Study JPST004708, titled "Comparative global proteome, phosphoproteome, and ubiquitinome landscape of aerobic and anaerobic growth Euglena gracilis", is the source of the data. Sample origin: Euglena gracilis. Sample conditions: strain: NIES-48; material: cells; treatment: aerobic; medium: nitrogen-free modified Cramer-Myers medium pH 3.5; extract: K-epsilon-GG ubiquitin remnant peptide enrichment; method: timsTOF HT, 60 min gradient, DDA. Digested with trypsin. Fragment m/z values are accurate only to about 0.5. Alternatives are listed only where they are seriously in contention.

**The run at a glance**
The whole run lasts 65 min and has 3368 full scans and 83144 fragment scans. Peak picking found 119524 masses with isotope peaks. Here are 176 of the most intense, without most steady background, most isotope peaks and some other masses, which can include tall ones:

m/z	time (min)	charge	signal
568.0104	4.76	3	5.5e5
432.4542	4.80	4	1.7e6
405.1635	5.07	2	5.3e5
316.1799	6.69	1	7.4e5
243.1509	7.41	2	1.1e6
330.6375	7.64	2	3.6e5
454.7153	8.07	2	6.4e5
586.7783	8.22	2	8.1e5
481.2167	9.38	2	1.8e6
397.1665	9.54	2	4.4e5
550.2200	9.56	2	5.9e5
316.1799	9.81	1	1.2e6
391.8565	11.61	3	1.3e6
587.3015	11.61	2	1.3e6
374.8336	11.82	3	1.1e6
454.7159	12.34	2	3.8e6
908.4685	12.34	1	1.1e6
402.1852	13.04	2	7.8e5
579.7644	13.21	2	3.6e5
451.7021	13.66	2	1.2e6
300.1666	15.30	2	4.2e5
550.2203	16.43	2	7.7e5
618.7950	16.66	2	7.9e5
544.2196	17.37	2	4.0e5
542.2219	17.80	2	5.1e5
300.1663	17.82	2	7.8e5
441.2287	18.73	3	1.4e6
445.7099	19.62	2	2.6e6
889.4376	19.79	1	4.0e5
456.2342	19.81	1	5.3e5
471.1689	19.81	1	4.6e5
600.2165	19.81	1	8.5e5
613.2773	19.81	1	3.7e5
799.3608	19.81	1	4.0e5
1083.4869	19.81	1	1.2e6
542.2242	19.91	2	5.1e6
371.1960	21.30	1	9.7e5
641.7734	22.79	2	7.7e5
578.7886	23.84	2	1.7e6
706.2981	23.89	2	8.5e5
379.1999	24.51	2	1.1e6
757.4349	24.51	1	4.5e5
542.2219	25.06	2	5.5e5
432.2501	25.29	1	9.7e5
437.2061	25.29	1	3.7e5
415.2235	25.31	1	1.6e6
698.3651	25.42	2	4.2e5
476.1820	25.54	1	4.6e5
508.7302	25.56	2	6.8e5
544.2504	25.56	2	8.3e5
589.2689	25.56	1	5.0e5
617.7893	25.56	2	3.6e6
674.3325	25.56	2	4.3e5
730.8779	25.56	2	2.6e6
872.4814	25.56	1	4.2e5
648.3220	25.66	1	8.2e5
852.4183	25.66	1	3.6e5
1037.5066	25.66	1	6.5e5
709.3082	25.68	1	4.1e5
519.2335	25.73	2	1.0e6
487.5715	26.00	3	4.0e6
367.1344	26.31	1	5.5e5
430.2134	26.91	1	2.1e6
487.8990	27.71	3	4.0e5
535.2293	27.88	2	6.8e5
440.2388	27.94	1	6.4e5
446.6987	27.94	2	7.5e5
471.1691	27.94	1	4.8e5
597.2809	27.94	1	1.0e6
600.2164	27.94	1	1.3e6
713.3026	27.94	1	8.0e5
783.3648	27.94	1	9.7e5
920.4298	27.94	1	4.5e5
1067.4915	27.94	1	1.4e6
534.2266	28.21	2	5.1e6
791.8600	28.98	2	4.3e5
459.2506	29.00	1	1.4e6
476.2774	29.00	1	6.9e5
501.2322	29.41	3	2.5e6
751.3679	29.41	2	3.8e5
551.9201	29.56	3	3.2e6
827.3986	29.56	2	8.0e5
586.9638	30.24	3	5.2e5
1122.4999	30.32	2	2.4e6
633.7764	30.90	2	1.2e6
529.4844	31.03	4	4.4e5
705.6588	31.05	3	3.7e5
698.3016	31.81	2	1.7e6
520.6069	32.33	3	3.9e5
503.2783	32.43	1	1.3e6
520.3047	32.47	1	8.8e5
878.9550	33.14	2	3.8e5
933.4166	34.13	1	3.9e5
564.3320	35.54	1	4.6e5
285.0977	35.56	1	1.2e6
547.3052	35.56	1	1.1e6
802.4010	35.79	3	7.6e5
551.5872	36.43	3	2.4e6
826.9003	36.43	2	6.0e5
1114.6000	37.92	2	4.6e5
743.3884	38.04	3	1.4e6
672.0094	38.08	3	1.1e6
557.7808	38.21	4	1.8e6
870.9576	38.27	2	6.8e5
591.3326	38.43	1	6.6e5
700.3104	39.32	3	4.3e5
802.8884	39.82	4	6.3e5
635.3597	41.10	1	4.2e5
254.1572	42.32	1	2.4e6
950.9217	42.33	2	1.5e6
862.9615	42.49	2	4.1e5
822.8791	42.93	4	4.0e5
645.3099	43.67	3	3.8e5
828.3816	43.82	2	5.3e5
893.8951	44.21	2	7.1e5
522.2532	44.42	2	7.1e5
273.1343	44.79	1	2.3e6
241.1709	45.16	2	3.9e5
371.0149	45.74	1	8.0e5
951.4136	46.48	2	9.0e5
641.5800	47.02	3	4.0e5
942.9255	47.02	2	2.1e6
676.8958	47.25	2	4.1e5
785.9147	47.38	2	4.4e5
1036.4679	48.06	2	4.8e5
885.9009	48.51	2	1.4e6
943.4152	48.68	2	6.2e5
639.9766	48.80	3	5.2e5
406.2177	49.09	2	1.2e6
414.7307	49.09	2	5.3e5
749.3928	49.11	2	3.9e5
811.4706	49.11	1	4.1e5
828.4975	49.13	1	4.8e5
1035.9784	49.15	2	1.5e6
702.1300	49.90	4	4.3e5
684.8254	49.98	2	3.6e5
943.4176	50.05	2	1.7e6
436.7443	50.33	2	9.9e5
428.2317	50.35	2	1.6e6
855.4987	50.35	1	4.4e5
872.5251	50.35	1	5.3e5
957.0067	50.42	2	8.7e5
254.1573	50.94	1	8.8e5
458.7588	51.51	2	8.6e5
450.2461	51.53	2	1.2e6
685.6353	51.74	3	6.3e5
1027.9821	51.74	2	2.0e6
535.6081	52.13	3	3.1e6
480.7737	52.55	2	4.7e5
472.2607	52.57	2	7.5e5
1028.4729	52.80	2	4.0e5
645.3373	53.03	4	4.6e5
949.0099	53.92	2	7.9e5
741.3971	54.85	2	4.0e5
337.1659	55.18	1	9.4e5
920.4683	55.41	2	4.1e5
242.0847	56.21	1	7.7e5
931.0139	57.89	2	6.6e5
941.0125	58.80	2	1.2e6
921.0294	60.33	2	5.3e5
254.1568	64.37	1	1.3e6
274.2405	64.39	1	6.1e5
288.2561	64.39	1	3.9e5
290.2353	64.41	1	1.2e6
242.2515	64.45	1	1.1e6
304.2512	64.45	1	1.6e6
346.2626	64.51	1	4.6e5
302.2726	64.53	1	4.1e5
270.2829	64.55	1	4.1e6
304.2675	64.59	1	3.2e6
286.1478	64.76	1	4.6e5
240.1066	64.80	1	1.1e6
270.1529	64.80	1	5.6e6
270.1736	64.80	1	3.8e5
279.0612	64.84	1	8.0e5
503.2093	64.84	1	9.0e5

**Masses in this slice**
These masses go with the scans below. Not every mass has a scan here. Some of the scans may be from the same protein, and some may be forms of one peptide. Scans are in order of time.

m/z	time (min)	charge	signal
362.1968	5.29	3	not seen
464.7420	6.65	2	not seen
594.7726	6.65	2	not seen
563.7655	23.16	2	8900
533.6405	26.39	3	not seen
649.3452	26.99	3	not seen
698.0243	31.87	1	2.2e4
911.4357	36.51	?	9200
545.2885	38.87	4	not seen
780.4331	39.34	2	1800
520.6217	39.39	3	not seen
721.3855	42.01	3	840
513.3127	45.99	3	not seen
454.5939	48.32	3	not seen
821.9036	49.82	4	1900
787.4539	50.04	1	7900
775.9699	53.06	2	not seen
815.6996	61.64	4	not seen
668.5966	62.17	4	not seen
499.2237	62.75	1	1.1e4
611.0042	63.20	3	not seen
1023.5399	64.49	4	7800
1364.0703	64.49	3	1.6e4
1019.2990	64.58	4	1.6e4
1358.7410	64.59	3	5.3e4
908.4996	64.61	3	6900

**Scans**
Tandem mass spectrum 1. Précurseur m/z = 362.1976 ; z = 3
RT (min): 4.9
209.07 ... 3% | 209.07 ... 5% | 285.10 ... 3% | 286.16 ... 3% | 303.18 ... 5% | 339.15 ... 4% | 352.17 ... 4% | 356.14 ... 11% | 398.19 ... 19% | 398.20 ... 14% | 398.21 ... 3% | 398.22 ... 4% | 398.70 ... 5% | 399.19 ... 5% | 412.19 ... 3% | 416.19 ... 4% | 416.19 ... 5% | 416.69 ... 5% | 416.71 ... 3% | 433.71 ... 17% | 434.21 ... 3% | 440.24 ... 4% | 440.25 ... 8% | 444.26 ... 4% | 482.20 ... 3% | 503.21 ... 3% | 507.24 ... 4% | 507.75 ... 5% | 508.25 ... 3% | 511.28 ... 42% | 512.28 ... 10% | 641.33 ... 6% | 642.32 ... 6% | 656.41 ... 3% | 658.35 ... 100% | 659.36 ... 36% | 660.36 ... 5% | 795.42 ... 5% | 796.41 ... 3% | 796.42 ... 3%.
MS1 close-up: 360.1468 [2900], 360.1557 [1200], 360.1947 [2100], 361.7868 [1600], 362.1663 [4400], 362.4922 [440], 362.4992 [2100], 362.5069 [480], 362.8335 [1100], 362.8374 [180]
Top candidate: AFAHFAHKR, probability 0.99
Protein: 60S large subunit ribosomal protein uL30 (A0A7L5NWJ9, Euglena gracilis)
Labelled peaks: {"y5": 658.35, "y4": 511.28, "y5 M+1": 659.36, "y6++": 398.19, "y7++": 433.71, "p-H2O+++": 356.14, "y4 M+1": 512.28, "y3": 440.25, "y6": 795.42, "y2": 303.18, "y8++": 507.24, "y2-NH3": 286.16, "y6 M+1": 796.41}

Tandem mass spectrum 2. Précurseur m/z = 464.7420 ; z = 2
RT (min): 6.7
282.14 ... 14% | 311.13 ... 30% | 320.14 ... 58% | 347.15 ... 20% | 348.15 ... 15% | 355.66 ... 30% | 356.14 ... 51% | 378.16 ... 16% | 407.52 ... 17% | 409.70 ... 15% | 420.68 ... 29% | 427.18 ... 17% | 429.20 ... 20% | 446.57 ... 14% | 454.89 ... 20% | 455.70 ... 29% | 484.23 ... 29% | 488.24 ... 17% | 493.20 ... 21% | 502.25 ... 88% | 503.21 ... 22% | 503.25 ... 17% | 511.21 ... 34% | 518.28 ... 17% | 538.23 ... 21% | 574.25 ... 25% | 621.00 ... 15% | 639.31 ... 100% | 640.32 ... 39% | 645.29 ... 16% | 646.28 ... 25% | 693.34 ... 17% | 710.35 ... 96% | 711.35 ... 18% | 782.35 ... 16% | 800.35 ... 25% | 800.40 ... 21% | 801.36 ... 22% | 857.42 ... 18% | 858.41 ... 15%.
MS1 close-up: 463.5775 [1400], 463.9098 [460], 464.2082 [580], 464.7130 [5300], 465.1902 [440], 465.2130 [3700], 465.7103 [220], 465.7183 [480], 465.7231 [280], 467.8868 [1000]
Compared with scan 1, this peptide measures about 156.10 Da lighter. Moved by the same mass, divided by the ion's charge: that scan's y5 to 502.25 (y4 here), y6 to 639.31 (y5 here), y6++ to 320.14 (y5++ here), y7++ to 356.14 (y6++ here), y8++ to 429.20 (y7++ here).
Top candidate: AFAHFAHK, probability 0.99
Protein: 60S large subunit ribosomal protein uL30 (A0A7L5NWJ9, Euglena gracilis)
Labelled peaks: {"y5": 639.31, "y6": 710.35, "y4": 502.25, "y5++": 320.14, "y6++": 356.14, "y5 M+1": 640.32, "p-H2O++": 455.70, "b5": 574.25, "y4 M+1": 503.21, "y7++": 429.20, "y7": 857.42, "y6 M+1": 711.35, "b4": 427.18, "y6-NH3": 693.34, "b7": 782.35, "b6": 645.29}

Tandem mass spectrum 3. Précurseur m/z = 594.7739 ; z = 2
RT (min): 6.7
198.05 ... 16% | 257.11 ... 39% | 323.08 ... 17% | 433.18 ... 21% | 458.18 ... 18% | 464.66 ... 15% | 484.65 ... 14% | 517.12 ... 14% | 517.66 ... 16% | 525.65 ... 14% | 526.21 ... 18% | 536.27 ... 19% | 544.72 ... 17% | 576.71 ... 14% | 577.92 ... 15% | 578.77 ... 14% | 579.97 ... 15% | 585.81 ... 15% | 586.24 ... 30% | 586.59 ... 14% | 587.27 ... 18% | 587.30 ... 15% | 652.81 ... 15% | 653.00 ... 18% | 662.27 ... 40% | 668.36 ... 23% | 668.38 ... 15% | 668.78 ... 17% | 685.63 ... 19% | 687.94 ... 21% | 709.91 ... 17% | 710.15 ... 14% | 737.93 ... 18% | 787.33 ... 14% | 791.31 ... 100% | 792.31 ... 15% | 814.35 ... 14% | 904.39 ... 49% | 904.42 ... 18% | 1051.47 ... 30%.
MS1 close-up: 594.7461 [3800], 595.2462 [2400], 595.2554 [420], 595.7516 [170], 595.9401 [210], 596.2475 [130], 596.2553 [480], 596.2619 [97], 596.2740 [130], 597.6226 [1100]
Top candidate: HFIEGGDSGNR, probability 0.90
Protein: 60S large subunit ribosomal protein uL30 (A0A7L5NWJ9, Euglena gracilis)
Labelled peaks: {"y8": 791.31, "y9": 904.39, "y7": 662.27, "a2": 257.11, "y10": 1051.47, "y4": 433.18, "y10++": 526.21, "y8 M+1": 792.31, "p-H2O++": 585.81}

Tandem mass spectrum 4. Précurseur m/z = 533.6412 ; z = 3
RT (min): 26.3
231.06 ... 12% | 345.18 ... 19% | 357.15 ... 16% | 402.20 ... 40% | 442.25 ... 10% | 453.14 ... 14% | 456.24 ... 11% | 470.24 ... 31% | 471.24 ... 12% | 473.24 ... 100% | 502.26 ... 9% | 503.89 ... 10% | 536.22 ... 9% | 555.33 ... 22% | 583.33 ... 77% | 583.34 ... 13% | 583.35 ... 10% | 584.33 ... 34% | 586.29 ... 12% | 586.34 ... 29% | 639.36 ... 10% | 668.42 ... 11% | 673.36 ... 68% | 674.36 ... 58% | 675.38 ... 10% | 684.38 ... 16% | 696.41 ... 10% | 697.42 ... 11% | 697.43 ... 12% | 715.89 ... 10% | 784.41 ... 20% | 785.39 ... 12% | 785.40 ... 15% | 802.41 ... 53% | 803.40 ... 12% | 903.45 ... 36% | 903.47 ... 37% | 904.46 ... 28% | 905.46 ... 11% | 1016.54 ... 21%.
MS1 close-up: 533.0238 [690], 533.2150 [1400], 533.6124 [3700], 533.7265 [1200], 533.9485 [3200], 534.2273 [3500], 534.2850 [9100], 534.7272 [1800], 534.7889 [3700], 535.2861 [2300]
Top candidate: no peptide assigned

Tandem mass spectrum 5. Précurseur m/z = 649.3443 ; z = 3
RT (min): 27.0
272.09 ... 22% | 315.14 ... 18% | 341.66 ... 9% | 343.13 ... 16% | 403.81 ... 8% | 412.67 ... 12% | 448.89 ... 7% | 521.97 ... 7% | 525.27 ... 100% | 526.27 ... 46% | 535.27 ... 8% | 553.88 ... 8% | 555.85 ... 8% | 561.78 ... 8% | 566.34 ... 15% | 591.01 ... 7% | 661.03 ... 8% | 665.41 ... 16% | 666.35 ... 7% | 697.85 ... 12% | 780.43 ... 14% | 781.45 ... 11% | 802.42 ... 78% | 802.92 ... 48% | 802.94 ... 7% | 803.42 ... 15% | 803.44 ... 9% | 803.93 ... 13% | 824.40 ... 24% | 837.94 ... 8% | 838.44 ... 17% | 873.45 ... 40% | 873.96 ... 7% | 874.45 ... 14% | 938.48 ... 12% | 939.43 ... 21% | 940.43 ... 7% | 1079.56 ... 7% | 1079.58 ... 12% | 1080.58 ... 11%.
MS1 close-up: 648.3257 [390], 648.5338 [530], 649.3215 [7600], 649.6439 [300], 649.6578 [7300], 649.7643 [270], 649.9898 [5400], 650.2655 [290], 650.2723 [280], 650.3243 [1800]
Top candidate: unknown

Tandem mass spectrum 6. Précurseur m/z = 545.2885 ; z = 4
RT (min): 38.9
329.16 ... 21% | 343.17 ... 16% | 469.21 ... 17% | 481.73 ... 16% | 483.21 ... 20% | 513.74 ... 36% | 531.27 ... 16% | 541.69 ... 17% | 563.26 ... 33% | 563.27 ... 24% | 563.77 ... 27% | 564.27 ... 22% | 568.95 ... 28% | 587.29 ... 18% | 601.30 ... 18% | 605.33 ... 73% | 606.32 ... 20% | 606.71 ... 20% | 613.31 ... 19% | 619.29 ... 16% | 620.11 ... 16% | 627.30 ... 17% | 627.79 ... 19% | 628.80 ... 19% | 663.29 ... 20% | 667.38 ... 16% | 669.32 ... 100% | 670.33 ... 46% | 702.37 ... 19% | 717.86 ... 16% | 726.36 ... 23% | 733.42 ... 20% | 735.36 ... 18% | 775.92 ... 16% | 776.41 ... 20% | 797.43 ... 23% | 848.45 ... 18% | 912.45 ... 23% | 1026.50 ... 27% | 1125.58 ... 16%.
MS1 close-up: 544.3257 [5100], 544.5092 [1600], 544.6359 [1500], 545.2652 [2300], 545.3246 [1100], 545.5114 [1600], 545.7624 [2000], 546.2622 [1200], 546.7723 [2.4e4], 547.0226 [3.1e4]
Top candidate: YLSSIFTLQVNDKPHLM[Oxidation]R, probability 0.99
Protein: 60S large subunit ribosomal protein eL6 (A0A7L5NZW5, Euglena gracilis)
Labelled peaks: {"y5": 669.32, "y5 M+1": 670.33, "y8++": 513.74, "y9++": 563.26, "y8": 1026.50, "y6": 797.43, "y7": 912.45, "y10++": 627.79, "y9": 1125.58}

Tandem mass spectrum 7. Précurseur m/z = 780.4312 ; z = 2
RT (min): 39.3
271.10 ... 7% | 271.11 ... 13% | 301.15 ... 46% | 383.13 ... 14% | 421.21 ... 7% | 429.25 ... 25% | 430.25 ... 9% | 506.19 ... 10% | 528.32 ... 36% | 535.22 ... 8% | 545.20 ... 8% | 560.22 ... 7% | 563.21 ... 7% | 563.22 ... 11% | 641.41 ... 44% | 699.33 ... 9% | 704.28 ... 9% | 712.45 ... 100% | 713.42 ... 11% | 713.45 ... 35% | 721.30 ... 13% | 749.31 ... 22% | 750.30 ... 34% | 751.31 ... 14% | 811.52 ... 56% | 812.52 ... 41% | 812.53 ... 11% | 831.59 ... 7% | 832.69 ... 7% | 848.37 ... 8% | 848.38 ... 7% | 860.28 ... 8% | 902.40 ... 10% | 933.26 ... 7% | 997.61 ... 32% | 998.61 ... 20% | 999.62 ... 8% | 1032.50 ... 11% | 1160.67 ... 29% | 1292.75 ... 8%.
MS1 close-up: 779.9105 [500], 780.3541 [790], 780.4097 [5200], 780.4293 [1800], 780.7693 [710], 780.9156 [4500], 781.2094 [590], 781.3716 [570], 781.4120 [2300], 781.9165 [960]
Top candidate: GNVEYWVAIVKPGK, probability 0.99
Protein: Large ribosomal subunit protein uL16c (rpl16, P21512, Euglena gracilis)
Labelled peaks: {"y7": 712.45, "y8": 811.52, "y3": 301.15, "y6": 641.41, "y5": 528.32, "y9": 997.61, "y10": 1160.67, "y4": 429.25, "b6": 749.31, "y9 M+1": 998.61, "b4-NH3": 383.13, "b3": 271.11, "a6": 721.30, "b9": 1032.50, "b5": 563.22, "y7 M+1": 713.42, "b8-NH3": 902.40, "y4 M+1": 430.25, "b5-H2O": 545.20, "b7": 848.37, "a5": 535.22}

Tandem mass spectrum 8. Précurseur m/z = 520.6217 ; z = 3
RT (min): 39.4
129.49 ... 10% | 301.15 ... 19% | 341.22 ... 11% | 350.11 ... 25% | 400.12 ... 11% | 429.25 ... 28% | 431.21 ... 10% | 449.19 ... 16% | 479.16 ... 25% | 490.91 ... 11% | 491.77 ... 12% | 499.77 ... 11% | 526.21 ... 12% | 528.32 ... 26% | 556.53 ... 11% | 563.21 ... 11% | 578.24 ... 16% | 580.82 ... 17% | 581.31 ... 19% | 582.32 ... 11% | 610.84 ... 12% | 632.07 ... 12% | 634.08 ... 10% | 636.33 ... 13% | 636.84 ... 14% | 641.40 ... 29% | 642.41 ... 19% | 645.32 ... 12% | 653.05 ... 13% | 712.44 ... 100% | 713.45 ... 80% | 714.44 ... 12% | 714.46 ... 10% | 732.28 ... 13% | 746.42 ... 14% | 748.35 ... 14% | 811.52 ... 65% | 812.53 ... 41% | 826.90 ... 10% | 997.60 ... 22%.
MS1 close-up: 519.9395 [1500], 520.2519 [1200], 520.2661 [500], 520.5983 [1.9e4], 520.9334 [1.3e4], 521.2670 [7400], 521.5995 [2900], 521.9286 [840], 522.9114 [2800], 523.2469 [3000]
The same neutral mass as scan 7, in a different charge state and at about the same time. The peaks in common include scan 7's b5, y3, y4, y5, y6, y7, y8 and y9.
Top candidate: GNVEYWVAIVKPGK, probability 0.99
Protein: Large ribosomal subunit protein uL16c (rpl16, P21512, Euglena gracilis)
Labelled peaks: {"y7": 712.44, "y8": 811.52, "y8 M+1": 812.53, "y6": 641.40, "y4": 429.25, "y5": 528.32, "y9": 997.60, "y10++": 581.31, "y3": 301.15, "b6-NH3": 732.28, "y11-H2O++": 636.33, "y11++": 645.32, "b5": 563.21, "y9++": 499.77, "b4": 400.12}

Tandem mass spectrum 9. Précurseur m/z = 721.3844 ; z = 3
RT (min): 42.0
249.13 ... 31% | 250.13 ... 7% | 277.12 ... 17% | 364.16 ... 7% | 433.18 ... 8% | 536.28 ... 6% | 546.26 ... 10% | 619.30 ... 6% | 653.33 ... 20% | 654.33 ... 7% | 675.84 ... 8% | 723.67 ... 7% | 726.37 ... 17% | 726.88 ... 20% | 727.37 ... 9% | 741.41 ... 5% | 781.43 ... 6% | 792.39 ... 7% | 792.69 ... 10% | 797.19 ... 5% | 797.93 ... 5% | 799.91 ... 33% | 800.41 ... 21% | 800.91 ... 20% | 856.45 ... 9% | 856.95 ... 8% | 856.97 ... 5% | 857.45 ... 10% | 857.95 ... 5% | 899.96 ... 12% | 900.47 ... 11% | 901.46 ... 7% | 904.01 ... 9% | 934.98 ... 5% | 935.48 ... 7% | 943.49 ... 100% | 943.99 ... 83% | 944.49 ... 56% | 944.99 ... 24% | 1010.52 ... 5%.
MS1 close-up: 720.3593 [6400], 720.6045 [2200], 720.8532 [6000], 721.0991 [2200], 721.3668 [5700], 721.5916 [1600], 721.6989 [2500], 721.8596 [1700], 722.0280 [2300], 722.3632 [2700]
Compared with scan 6, the neutral mass is about 15.99 Da lighter. Moved by the same mass, divided by the ion's charge: that scan's y5 to 653.33, y6 to 781.43, y8 to 1010.52, y10++ to 619.30.
Top candidate: YLSSIFTLQVNDKPHLMR, probability 0.99
Protein: 60S large subunit ribosomal protein eL6 (A0A7L5NZW5, Euglena gracilis)
Labelled peaks: {"y16++": 943.49, "y13++": 799.91, "a2": 249.13, "y12++": 726.88, "y5": 653.33, "b2": 277.12, "y15++": 899.96, "b5-H2O or y9-H2O++": 546.26, "y14++": 856.45, "y11++": 675.84, "b4-H2O": 433.18, "y5 M+1": 654.33, "b3": 364.16, "a5": 536.28, "y6": 781.43, "y10++": 619.30, "y8": 1010.52}

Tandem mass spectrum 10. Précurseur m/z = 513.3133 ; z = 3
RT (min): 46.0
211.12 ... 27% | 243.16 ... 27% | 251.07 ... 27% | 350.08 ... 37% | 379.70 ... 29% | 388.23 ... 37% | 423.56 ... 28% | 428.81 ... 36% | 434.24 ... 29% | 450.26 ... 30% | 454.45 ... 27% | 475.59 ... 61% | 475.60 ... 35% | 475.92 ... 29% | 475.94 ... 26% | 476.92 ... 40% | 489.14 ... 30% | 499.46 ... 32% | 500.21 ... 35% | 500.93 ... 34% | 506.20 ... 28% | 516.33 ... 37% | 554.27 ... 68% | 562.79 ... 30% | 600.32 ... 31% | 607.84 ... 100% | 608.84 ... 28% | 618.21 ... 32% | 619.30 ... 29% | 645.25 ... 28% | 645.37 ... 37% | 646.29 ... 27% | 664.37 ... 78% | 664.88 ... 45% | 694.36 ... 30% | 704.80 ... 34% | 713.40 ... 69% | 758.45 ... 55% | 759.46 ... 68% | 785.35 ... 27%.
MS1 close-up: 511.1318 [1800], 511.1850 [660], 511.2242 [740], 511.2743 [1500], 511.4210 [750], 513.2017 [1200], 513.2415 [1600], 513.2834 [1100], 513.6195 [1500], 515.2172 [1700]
Top candidate: LPITNQLIEKALGK, probability 0.99
Protein: 60S large subunit ribosomal protein uL30 (A0A7L5NWJ9, Euglena gracilis)
Labelled peaks: {"y11++": 607.84, "y12++": 664.37, "y13++": 713.40, "y7": 758.45, "y5": 516.33, "y6": 645.37, "y4": 388.23, "y9++": 500.21, "y13+++": 475.92, "y7++": 379.70, "b2": 211.12}

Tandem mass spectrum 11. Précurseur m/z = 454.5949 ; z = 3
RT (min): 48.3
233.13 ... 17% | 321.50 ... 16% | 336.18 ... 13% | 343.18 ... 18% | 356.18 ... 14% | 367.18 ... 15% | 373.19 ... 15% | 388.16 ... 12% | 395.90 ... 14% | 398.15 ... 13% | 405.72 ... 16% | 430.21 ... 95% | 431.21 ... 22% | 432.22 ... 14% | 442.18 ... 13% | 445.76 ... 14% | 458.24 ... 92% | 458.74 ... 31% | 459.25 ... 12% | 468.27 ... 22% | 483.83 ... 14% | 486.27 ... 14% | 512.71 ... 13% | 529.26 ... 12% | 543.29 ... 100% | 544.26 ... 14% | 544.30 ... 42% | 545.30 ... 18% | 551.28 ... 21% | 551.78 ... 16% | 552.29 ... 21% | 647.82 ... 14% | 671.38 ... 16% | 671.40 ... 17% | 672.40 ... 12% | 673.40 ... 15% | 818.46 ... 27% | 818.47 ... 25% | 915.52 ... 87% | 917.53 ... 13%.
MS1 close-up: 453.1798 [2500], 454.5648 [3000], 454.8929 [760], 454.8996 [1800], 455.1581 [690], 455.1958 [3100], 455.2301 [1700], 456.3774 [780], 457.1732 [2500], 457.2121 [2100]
Top candidate: FLWPFKLSAPR, probability 0.99
Protein: 60S large subunit ribosomal protein uL30 (A0A7L5NWJ9, Euglena gracilis)
Labelled peaks: {"y5": 543.29, "y4": 430.21, "y8++": 458.24, "y8": 915.52, "y7": 818.46, "y4 M+1": 431.21, "y9++": 551.28, "y3": 343.18, "a2": 233.13, "y6": 671.40, "y6++": 336.18}

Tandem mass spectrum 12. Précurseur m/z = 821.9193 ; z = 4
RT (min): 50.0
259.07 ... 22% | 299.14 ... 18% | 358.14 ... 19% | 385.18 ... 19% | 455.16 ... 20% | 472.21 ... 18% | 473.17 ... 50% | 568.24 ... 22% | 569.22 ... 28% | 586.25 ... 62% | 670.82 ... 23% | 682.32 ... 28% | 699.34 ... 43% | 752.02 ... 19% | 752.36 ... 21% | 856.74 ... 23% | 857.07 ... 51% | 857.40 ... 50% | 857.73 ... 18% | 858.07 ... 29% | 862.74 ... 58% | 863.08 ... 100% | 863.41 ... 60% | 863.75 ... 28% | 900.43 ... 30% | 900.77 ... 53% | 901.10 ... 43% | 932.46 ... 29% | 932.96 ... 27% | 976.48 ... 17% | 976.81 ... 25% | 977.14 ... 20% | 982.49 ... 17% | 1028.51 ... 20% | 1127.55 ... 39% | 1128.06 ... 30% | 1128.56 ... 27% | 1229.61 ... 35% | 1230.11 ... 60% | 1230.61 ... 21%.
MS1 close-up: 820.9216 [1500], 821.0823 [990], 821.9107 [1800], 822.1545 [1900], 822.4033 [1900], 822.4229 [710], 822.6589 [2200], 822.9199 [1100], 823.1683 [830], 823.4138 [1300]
Top candidate: NSGVDLIQGFGSFVDAHTVAIKADQAENPAGR, probability 0.90
Protein: Glutathione reductase (gr, A0A7I8I5R5, Euglena gracilis)
Labelled peaks: {"y25+++": 863.08, "b6": 586.25, "y24++": 1230.11, "y26+++": 900.77, "b5": 473.17, "b7": 699.34, "y22++": 1127.55, "y18++": 932.46, "b7-NH3": 682.32, "b6-NH3": 569.22, "y28+++": 976.81, "y13++": 670.82, "b3": 259.07, "b6-H2O": 568.24, "y22+++": 752.36, "y10": 1028.51, "b5-H2O": 455.16, "b4": 358.14, "y19++": 982.49}

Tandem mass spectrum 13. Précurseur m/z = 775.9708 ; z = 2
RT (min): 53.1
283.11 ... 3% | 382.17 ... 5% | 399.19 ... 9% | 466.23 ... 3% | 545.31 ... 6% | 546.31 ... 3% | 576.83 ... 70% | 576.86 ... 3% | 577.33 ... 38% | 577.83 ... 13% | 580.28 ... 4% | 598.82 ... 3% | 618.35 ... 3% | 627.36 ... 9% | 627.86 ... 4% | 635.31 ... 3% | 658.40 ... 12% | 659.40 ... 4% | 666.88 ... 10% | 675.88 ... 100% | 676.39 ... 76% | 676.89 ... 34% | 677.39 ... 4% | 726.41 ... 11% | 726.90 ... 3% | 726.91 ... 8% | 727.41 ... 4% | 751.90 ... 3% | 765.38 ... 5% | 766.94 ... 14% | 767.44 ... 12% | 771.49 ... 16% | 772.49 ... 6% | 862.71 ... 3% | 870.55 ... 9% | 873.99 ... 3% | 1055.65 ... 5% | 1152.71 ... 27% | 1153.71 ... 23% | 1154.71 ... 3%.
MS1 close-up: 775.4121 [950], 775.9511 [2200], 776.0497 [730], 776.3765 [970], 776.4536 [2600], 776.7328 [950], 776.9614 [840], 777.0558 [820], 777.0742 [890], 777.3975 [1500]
Top candidate: VTPTPGQVLILLSGR, probability 0.99
Protein: 60S large subunit ribosomal protein eL6 (A0A7L5NZW5, Euglena gracilis)
Labelled peaks: {"y13++": 675.88, "y11++": 576.83, "y11": 1152.71, "y11 M+1": 1153.71, "y7": 771.49, "p-H2O++": 766.94, "y6": 658.40, "y14++": 726.41, "y13-H2O++": 666.88, "y12++": 627.36, "b4": 399.19, "y8": 870.55, "y5": 545.31, "y7 M+1": 772.49, "b4-NH3": 382.17, "y10": 1055.65, "y6 M+1": 659.40, "y12-H2O++": 618.35, "y5 M+1": 546.31}

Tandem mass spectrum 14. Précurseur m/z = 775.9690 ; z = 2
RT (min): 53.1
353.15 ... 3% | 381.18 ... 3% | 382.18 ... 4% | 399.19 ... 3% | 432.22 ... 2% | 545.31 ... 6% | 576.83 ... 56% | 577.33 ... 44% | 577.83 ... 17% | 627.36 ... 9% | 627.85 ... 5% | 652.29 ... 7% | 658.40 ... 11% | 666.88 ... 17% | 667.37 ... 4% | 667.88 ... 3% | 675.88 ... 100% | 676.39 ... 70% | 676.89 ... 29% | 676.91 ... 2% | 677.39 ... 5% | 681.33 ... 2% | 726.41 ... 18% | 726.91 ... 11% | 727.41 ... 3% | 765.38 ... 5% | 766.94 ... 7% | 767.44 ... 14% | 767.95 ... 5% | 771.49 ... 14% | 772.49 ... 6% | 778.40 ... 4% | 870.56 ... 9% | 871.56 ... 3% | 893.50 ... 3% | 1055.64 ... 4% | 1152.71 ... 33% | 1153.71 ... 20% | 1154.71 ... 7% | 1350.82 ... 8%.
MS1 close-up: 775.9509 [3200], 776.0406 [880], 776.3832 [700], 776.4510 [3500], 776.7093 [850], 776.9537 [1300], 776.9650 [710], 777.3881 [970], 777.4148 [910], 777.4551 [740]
Same precursor as scan 13 and at about the same time. Recurring here: scan 13's y7, y8, y10, y11, y11++, y12++, y13++ and y14++.
Top candidate: VTPTPGQVLILLSGR, probability 0.99
Protein: 60S large subunit ribosomal protein eL6 (A0A7L5NZW5, Euglena gracilis)
Labelled peaks: {"y13++": 675.88, "y11++": 576.83, "y11": 1152.71, "y11 M+1": 1153.71, "y14++": 726.41, "y13-H2O++": 666.88, "y7": 771.49, "y6": 658.40, "y8": 870.56, "y12++": 627.36, "y13": 1350.82, "p-H2O++": 766.94, "y5": 545.31, "y7 M+1": 772.49, "b4-NH3": 382.18, "y10": 1055.64, "y8 M+1": 871.56, "b4": 399.19, "b9": 893.50, "b4-H2O": 381.18, "y4": 432.22, "b7": 681.33}

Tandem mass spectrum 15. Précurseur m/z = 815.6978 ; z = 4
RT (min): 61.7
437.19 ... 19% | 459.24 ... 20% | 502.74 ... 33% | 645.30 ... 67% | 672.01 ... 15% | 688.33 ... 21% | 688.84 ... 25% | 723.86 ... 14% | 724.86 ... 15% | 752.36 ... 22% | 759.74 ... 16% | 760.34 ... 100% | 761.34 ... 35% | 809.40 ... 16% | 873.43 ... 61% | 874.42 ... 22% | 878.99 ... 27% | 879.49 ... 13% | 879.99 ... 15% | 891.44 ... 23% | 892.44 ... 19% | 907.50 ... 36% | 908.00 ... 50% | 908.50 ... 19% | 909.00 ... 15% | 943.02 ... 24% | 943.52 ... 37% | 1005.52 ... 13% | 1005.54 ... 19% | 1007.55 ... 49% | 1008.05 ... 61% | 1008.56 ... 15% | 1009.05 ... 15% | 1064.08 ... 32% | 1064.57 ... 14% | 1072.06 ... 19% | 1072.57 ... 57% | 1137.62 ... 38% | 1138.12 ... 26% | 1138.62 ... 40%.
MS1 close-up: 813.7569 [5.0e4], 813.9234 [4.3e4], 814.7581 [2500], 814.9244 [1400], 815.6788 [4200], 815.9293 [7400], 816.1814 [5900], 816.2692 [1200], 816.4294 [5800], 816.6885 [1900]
Top candidate: QISKDYGVLIEEAGIALRGLFIIDGEGNIR, probability 0.90
Protein: thioredoxin-dependent peroxiredoxin (prx3, W8VTT0, Euglena gracilis)
Labelled peaks: {"y7": 760.34, "y6": 645.30, "y8": 873.43, "y20++": 1072.57, "y17++": 908.00, "y19++ or b19++": 1007.55, "b21++": 1137.62, "y18++": 943.52, "y7 M+1": 761.34, "b9++": 502.74, "b20++": 1064.08, "y16++": 878.99, "b12++": 688.84, "b8": 891.44, "b14++": 752.36, "y4": 459.24, "y8++ or b8-H2O++": 437.19, "b15++": 809.40, "y19+++ or b19+++": 672.01, "b13++": 723.86}

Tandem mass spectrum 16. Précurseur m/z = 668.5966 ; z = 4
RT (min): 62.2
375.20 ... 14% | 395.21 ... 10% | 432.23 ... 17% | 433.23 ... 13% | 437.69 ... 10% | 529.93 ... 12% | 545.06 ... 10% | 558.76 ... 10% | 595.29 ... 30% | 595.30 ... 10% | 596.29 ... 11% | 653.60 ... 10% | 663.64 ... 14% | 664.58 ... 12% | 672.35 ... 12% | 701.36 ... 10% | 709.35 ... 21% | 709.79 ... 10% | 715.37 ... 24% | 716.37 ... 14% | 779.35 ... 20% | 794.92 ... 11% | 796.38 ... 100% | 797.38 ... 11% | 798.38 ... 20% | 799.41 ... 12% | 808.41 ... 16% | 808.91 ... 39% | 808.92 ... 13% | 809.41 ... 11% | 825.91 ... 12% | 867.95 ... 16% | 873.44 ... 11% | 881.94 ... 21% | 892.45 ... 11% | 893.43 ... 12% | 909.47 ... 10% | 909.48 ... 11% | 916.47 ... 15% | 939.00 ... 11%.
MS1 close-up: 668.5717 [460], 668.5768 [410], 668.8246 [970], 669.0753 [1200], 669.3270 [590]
Top candidate: VFDKNEIRNLISWFLSNYGSIR, probability 0.99
Protein: DNA-directed RNA polymerase subunit beta'' (rpoC2, P23581, Euglena gracilis)
Labelled peaks: {"y7": 796.38, "b13++": 808.91, "y5": 595.29, "b6-H2O or b12++": 715.37, "y6": 709.35, "b14++": 881.94, "y7-NH3": 779.35, "y4": 432.23, "y3": 375.20, "b11++": 672.35, "y8-NH3": 892.45, "y7 M+1": 797.38, "b15++": 939.00, "y8": 909.48, "b9++": 558.76}

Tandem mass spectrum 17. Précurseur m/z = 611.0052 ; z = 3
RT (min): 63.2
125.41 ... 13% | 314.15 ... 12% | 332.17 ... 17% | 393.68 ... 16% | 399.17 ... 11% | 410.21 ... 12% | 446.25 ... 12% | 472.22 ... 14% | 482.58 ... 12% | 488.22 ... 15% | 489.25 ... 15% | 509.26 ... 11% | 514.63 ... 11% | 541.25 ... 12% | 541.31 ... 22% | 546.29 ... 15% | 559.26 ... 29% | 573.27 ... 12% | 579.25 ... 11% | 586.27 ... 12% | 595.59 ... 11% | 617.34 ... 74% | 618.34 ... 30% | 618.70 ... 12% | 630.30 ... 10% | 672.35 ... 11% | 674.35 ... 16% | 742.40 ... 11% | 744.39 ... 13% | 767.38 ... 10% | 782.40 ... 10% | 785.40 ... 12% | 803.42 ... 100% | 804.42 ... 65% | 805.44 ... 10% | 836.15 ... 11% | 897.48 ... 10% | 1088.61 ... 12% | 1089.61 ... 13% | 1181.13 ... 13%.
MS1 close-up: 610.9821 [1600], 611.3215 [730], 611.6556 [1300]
Top candidate: AAMATLAIATLWATLQGK, probability 0.99
Protein: Ferrochelatase (F5BT26, Euglena gracilis)
Labelled peaks: {"y7": 803.42, "y6": 617.34, "y7 M+1": 804.42, "y6 M+1": 618.34, "b6": 559.26, "b6-H2O": 541.31, "y3": 332.17, "y5": 546.29, "y14++": 744.39, "y7-H2O": 785.40, "y3-H2O": 314.15, "b5": 446.25, "y10": 1088.61, "y16-H2O++": 836.15, "y9++": 509.26, "b11++": 514.63, "b7": 630.30, "b10-H2O": 897.48}

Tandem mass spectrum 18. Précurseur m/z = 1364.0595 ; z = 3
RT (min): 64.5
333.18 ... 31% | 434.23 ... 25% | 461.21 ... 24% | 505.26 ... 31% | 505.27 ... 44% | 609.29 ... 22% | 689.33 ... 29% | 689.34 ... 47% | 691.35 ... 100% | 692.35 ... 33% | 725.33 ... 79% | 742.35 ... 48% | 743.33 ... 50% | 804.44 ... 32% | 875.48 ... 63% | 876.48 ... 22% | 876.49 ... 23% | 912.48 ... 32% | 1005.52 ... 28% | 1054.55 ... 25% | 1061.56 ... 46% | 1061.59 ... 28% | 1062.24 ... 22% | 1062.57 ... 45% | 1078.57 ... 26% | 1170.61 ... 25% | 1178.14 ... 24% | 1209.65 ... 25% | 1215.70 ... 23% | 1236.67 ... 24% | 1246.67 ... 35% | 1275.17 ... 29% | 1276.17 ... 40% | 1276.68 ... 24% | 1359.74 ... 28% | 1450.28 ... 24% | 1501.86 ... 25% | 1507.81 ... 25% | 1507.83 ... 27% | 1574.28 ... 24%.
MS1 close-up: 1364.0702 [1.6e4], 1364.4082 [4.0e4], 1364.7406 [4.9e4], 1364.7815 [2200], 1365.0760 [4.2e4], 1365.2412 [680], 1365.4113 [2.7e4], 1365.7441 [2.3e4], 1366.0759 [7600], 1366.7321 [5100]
Top candidate: LNGEGTGLPLGINDPILFWVM[Oxidation]LTVFTTIWALWATSVK, probability 0.90
Protein: PSII 6.1 kDa protein (psbW, D8VER0, Euglena gracilis)
Labelled peaks: {"y6": 691.35, "y8": 875.48, "b8": 742.35, "y12++": 689.34, "y9": 1061.56, "y5": 505.27, "y6 M+1": 692.35, "y7": 804.44, "y3": 333.18, "b24-H2O++": 1275.17, "y12-NH3": 1359.74, "b20++": 1054.55, "y4": 434.23, "b13": 1236.67, "y8 M+1": 876.48}

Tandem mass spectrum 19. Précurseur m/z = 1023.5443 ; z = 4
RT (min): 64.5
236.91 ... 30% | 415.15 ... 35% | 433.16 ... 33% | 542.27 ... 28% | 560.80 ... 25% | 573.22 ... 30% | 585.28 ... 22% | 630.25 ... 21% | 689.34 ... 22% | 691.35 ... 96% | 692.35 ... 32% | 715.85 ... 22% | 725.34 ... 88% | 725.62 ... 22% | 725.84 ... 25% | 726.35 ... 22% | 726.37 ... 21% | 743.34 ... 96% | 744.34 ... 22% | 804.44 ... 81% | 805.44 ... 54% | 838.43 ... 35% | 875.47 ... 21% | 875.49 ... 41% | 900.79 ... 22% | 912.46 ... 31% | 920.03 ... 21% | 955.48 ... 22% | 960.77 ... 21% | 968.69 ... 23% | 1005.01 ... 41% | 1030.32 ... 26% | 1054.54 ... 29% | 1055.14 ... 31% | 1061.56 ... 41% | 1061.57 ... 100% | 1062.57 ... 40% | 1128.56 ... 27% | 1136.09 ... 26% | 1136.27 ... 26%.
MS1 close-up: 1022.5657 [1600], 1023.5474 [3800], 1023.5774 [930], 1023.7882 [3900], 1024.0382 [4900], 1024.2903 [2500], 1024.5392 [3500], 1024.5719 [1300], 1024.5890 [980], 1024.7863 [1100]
Against scan 18, the neutral mass is about 0.99 Da heavier. The peaks in common include that scan's b20++, y6, y7, y8 and y9.
Top candidate: LN[Deamidated]GEGTGLPLGINDPILFWVM[Oxidation]LTVFTTIWALWATSVK, probability 0.80
Protein: PSII 6.1 kDa protein (psbW, D8VER0, Euglena gracilis), if the peptide is right
Labelled peaks: {"y9": 1061.57, "y6": 691.35, "b8": 743.34, "b8-H2O or b15++": 725.34, "y7": 804.44, "y7 M+1": 805.44, "b19++": 1005.01, "y8": 875.49, "y9 M+1": 1062.57, "b4": 415.15, "y6 M+1": 692.35, "b18++": 912.46, "b6": 573.22, "b20++": 1054.54, "b21++": 1128.56, "b8 M+1": 744.34, "b7": 630.25}

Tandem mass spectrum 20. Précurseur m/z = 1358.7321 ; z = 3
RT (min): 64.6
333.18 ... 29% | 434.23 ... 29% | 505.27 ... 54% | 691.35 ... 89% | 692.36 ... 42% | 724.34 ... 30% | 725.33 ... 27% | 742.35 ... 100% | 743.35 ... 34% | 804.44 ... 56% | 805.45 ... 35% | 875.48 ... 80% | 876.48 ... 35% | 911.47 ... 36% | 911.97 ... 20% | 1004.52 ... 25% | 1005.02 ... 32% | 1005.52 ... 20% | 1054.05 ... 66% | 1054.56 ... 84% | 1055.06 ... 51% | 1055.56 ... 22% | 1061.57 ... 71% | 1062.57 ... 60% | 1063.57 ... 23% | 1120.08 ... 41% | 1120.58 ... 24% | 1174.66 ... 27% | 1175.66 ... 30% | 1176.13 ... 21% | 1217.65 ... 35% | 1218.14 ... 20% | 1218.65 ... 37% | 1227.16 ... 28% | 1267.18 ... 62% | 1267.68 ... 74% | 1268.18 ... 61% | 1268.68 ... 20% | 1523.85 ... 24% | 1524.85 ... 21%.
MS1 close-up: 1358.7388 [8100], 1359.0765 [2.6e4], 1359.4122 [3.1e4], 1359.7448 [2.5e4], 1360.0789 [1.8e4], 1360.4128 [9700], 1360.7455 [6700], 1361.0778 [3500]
Compared with scan 18, the neutral mass is about 15.98 Da lighter. Recurring here: scan 18's b20++, y3, y4, y5, y6, y7, y8 and y9.
Top candidate: LNGEGTGLPLGINDPILFWVMLTVFTTIWALWATSVK, probability 0.90
Protein: PSII 6.1 kDa protein (psbW, D8VER0, Euglena gracilis)
Labelled peaks: {"b8": 742.35, "y6": 691.35, "b20++": 1054.56, "y8": 875.48, "y9": 1061.57, "b24-H2O++": 1267.18, "y9 M+1": 1062.57, "y7": 804.44, "y5": 505.27, "y6 M+1": 692.36, "b21++": 1120.08, "b13-H2O": 1218.65, "b18++": 911.47, "b23-H2O++": 1217.65, "y8 M+1": 876.48, "y7 M+1": 805.45, "b8 M+1": 743.35, "b19++": 1005.02, "b8-H2O": 724.34, "y4": 434.23, "y3": 333.18, "y10": 1174.66, "y13": 1523.85, "b22++": 1176.13, "y13 M+1": 1524.85}

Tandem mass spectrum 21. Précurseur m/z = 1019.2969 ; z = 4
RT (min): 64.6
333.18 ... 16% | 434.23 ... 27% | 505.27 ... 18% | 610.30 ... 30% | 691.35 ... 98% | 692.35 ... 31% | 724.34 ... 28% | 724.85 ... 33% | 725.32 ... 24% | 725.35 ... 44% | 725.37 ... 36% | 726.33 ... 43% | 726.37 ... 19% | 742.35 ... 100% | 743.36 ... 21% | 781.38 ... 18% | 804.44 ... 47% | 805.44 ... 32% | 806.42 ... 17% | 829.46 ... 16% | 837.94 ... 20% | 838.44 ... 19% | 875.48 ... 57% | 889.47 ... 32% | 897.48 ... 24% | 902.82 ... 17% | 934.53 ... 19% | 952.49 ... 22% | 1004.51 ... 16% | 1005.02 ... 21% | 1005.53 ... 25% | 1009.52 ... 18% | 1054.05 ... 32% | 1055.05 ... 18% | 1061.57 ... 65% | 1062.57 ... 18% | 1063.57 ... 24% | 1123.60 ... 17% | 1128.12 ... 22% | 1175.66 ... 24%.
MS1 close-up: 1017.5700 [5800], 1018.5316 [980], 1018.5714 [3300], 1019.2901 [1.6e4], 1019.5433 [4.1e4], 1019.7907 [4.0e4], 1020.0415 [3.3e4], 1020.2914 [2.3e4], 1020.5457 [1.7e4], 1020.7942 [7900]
Same neutral mass as scan 20, at another charge and at about the same time. The peaks in common include scan 20's b19++, y3, y4, y5, y6, y7, y8 and y9.
Top candidate: LNGEGTGLPLGINDPILFWVMLTVFTTIWALWATSVK, probability 0.90
Protein: PSII 6.1 kDa protein (psbW, D8VER0, Euglena gracilis)
Labelled peaks: {"b8": 742.35, "y6": 691.35, "y9": 1061.57, "y8": 875.48, "y7": 804.44, "b15++": 724.85, "b20++": 1054.05, "y6 M+1": 692.35, "b8-H2O": 724.34, "y4": 434.23, "b10": 952.49, "b19++": 1005.02, "b8 M+1": 743.36, "b17++": 837.94, "b10-H2O": 934.53, "y9 M+1": 1062.57, "y5": 505.27, "b11": 1009.52, "b16++": 781.38, "y3": 333.18}

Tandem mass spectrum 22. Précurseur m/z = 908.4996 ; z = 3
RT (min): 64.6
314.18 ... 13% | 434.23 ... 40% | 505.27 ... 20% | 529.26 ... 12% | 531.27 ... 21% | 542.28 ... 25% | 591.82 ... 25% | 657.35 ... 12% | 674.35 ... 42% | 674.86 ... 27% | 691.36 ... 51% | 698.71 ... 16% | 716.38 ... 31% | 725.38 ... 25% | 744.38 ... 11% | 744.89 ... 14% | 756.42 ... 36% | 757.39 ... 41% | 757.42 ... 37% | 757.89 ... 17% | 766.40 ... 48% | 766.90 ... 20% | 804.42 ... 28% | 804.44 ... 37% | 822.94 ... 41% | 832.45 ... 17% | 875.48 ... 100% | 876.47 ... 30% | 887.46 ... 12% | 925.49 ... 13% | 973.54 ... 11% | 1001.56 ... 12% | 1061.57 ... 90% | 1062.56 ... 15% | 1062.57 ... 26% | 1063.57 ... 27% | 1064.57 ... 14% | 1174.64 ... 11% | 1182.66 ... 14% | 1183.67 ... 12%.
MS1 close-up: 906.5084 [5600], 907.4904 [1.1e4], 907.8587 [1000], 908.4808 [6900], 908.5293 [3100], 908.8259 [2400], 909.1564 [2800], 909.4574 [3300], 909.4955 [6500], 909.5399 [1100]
Against scan 21, this peptide measures about 1350.68 Da lighter. The peaks in common include scan 21's y4, y5, y6, y7, y8 and y9.
Top candidate: PILFWVMLTVFTTIWALWATSVK, probability 0.90
Protein: PSII 6.1 kDa protein (psbW, D8VER0, Euglena gracilis)
Labelled peaks: {"y8": 875.48, "y9": 1061.57, "y6": 691.36, "b13-H2O++": 766.40, "b11++": 674.35, "b14-H2O++": 822.94, "y4": 434.23, "y7": 804.44, "b6": 756.42, "y8 M+1": 876.47, "b12++": 725.38, "y9++": 531.27, "y5": 505.27, "b14++": 832.45, "y9 M+1": 1062.56, "b10-H2O": 1182.66, "b15++": 925.49, "b5": 657.35, "b7": 887.46, "b10-H2O M+1": 1183.67, "y10": 1174.64}

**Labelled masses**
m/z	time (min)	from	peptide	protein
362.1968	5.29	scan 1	AFAHFAHKR	60S large subunit ribosomal protein uL30 (A0A7L5NWJ9)
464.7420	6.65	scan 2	AFAHFAHK	60S large subunit ribosomal protein uL30 (A0A7L5NWJ9)
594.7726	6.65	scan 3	HFIEGGDSGNR	60S large subunit ribosomal protein uL30 (A0A7L5NWJ9)
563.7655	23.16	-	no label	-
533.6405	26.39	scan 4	no label	-
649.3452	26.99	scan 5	no label	-
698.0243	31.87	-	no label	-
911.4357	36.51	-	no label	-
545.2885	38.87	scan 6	YLSSIFTLQVNDKPHLM[Oxidation]R	60S large subunit ribosomal protein eL6 (A0A7L5NZW5)
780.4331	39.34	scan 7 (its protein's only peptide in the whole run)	GNVEYWVAIVKPGK	rpl16 (rests on one peptide)
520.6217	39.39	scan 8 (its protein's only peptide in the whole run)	GNVEYWVAIVKPGK	rpl16 (rests on one peptide)
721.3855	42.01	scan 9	YLSSIFTLQVNDKPHLMR	60S large subunit ribosomal protein eL6 (A0A7L5NZW5)
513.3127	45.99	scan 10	LPITNQLIEKALGK	60S large subunit ribosomal protein uL30 (A0A7L5NWJ9)
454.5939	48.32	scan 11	FLWPFKLSAPR	60S large subunit ribosomal protein uL30 (A0A7L5NWJ9)
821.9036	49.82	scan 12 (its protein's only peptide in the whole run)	NSGVDLIQGFGSFVDAHTVAIKADQAENPAGR	Glutathione reductase (A0A7I8I5R5) (rests on one peptide)
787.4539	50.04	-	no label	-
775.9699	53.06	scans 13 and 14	VTPTPGQVLILLSGR	60S large subunit ribosomal protein eL6 (A0A7L5NZW5)
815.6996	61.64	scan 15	QISKDYGVLIEEAGIALRGLFIIDGEGNIR	prx3
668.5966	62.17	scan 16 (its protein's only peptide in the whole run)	VFDKNEIRNLISWFLSNYGSIR	rpoC2 (rests on one peptide)
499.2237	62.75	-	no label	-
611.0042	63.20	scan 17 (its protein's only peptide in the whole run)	AAMATLAIATLWATLQGK	Ferrochelatase (F5BT26) (rests on one peptide)
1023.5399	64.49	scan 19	LN[Deamidated]GEGTGLPLGINDPILFWVM[Oxidation]LTVFTTIWALWATSVK (uncertain)	psbW, if the peptide is right
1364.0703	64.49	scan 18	LNGEGTGLPLGINDPILFWVM[Oxidation]LTVFTTIWALWATSVK	psbW
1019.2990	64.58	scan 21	LNGEGTGLPLGINDPILFWVMLTVFTTIWALWATSVK	psbW
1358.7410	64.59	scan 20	LNGEGTGLPLGINDPILFWVMLTVFTTIWALWATSVK	psbW
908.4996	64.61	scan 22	PILFWVMLTVFTTIWALWATSVK	psbW

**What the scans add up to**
- Scans 1, 2, 3, 10 and 11: 5 peptides of 60S large subunit ribosomal protein uL30 (A0A7L5NWJ9, Euglena gracilis). These scans cover residues 153-175, 201-211 and 220-230 of its 242 residues.
- Scans 6, 9, 13 and 14: 2 peptides of 60S large subunit ribosomal protein eL6 (A0A7L5NZW5, Euglena gracilis). These scans cover residues 10-24 and 177-194 of its 195 residues.
- Scans 18, 20, 21 and 22: 2 peptides of PSII 6.1 kDa protein (psbW, D8VER0, Euglena gracilis). These scans cover residues 54-90 of its 105 residues. Scan 19 may belong here too.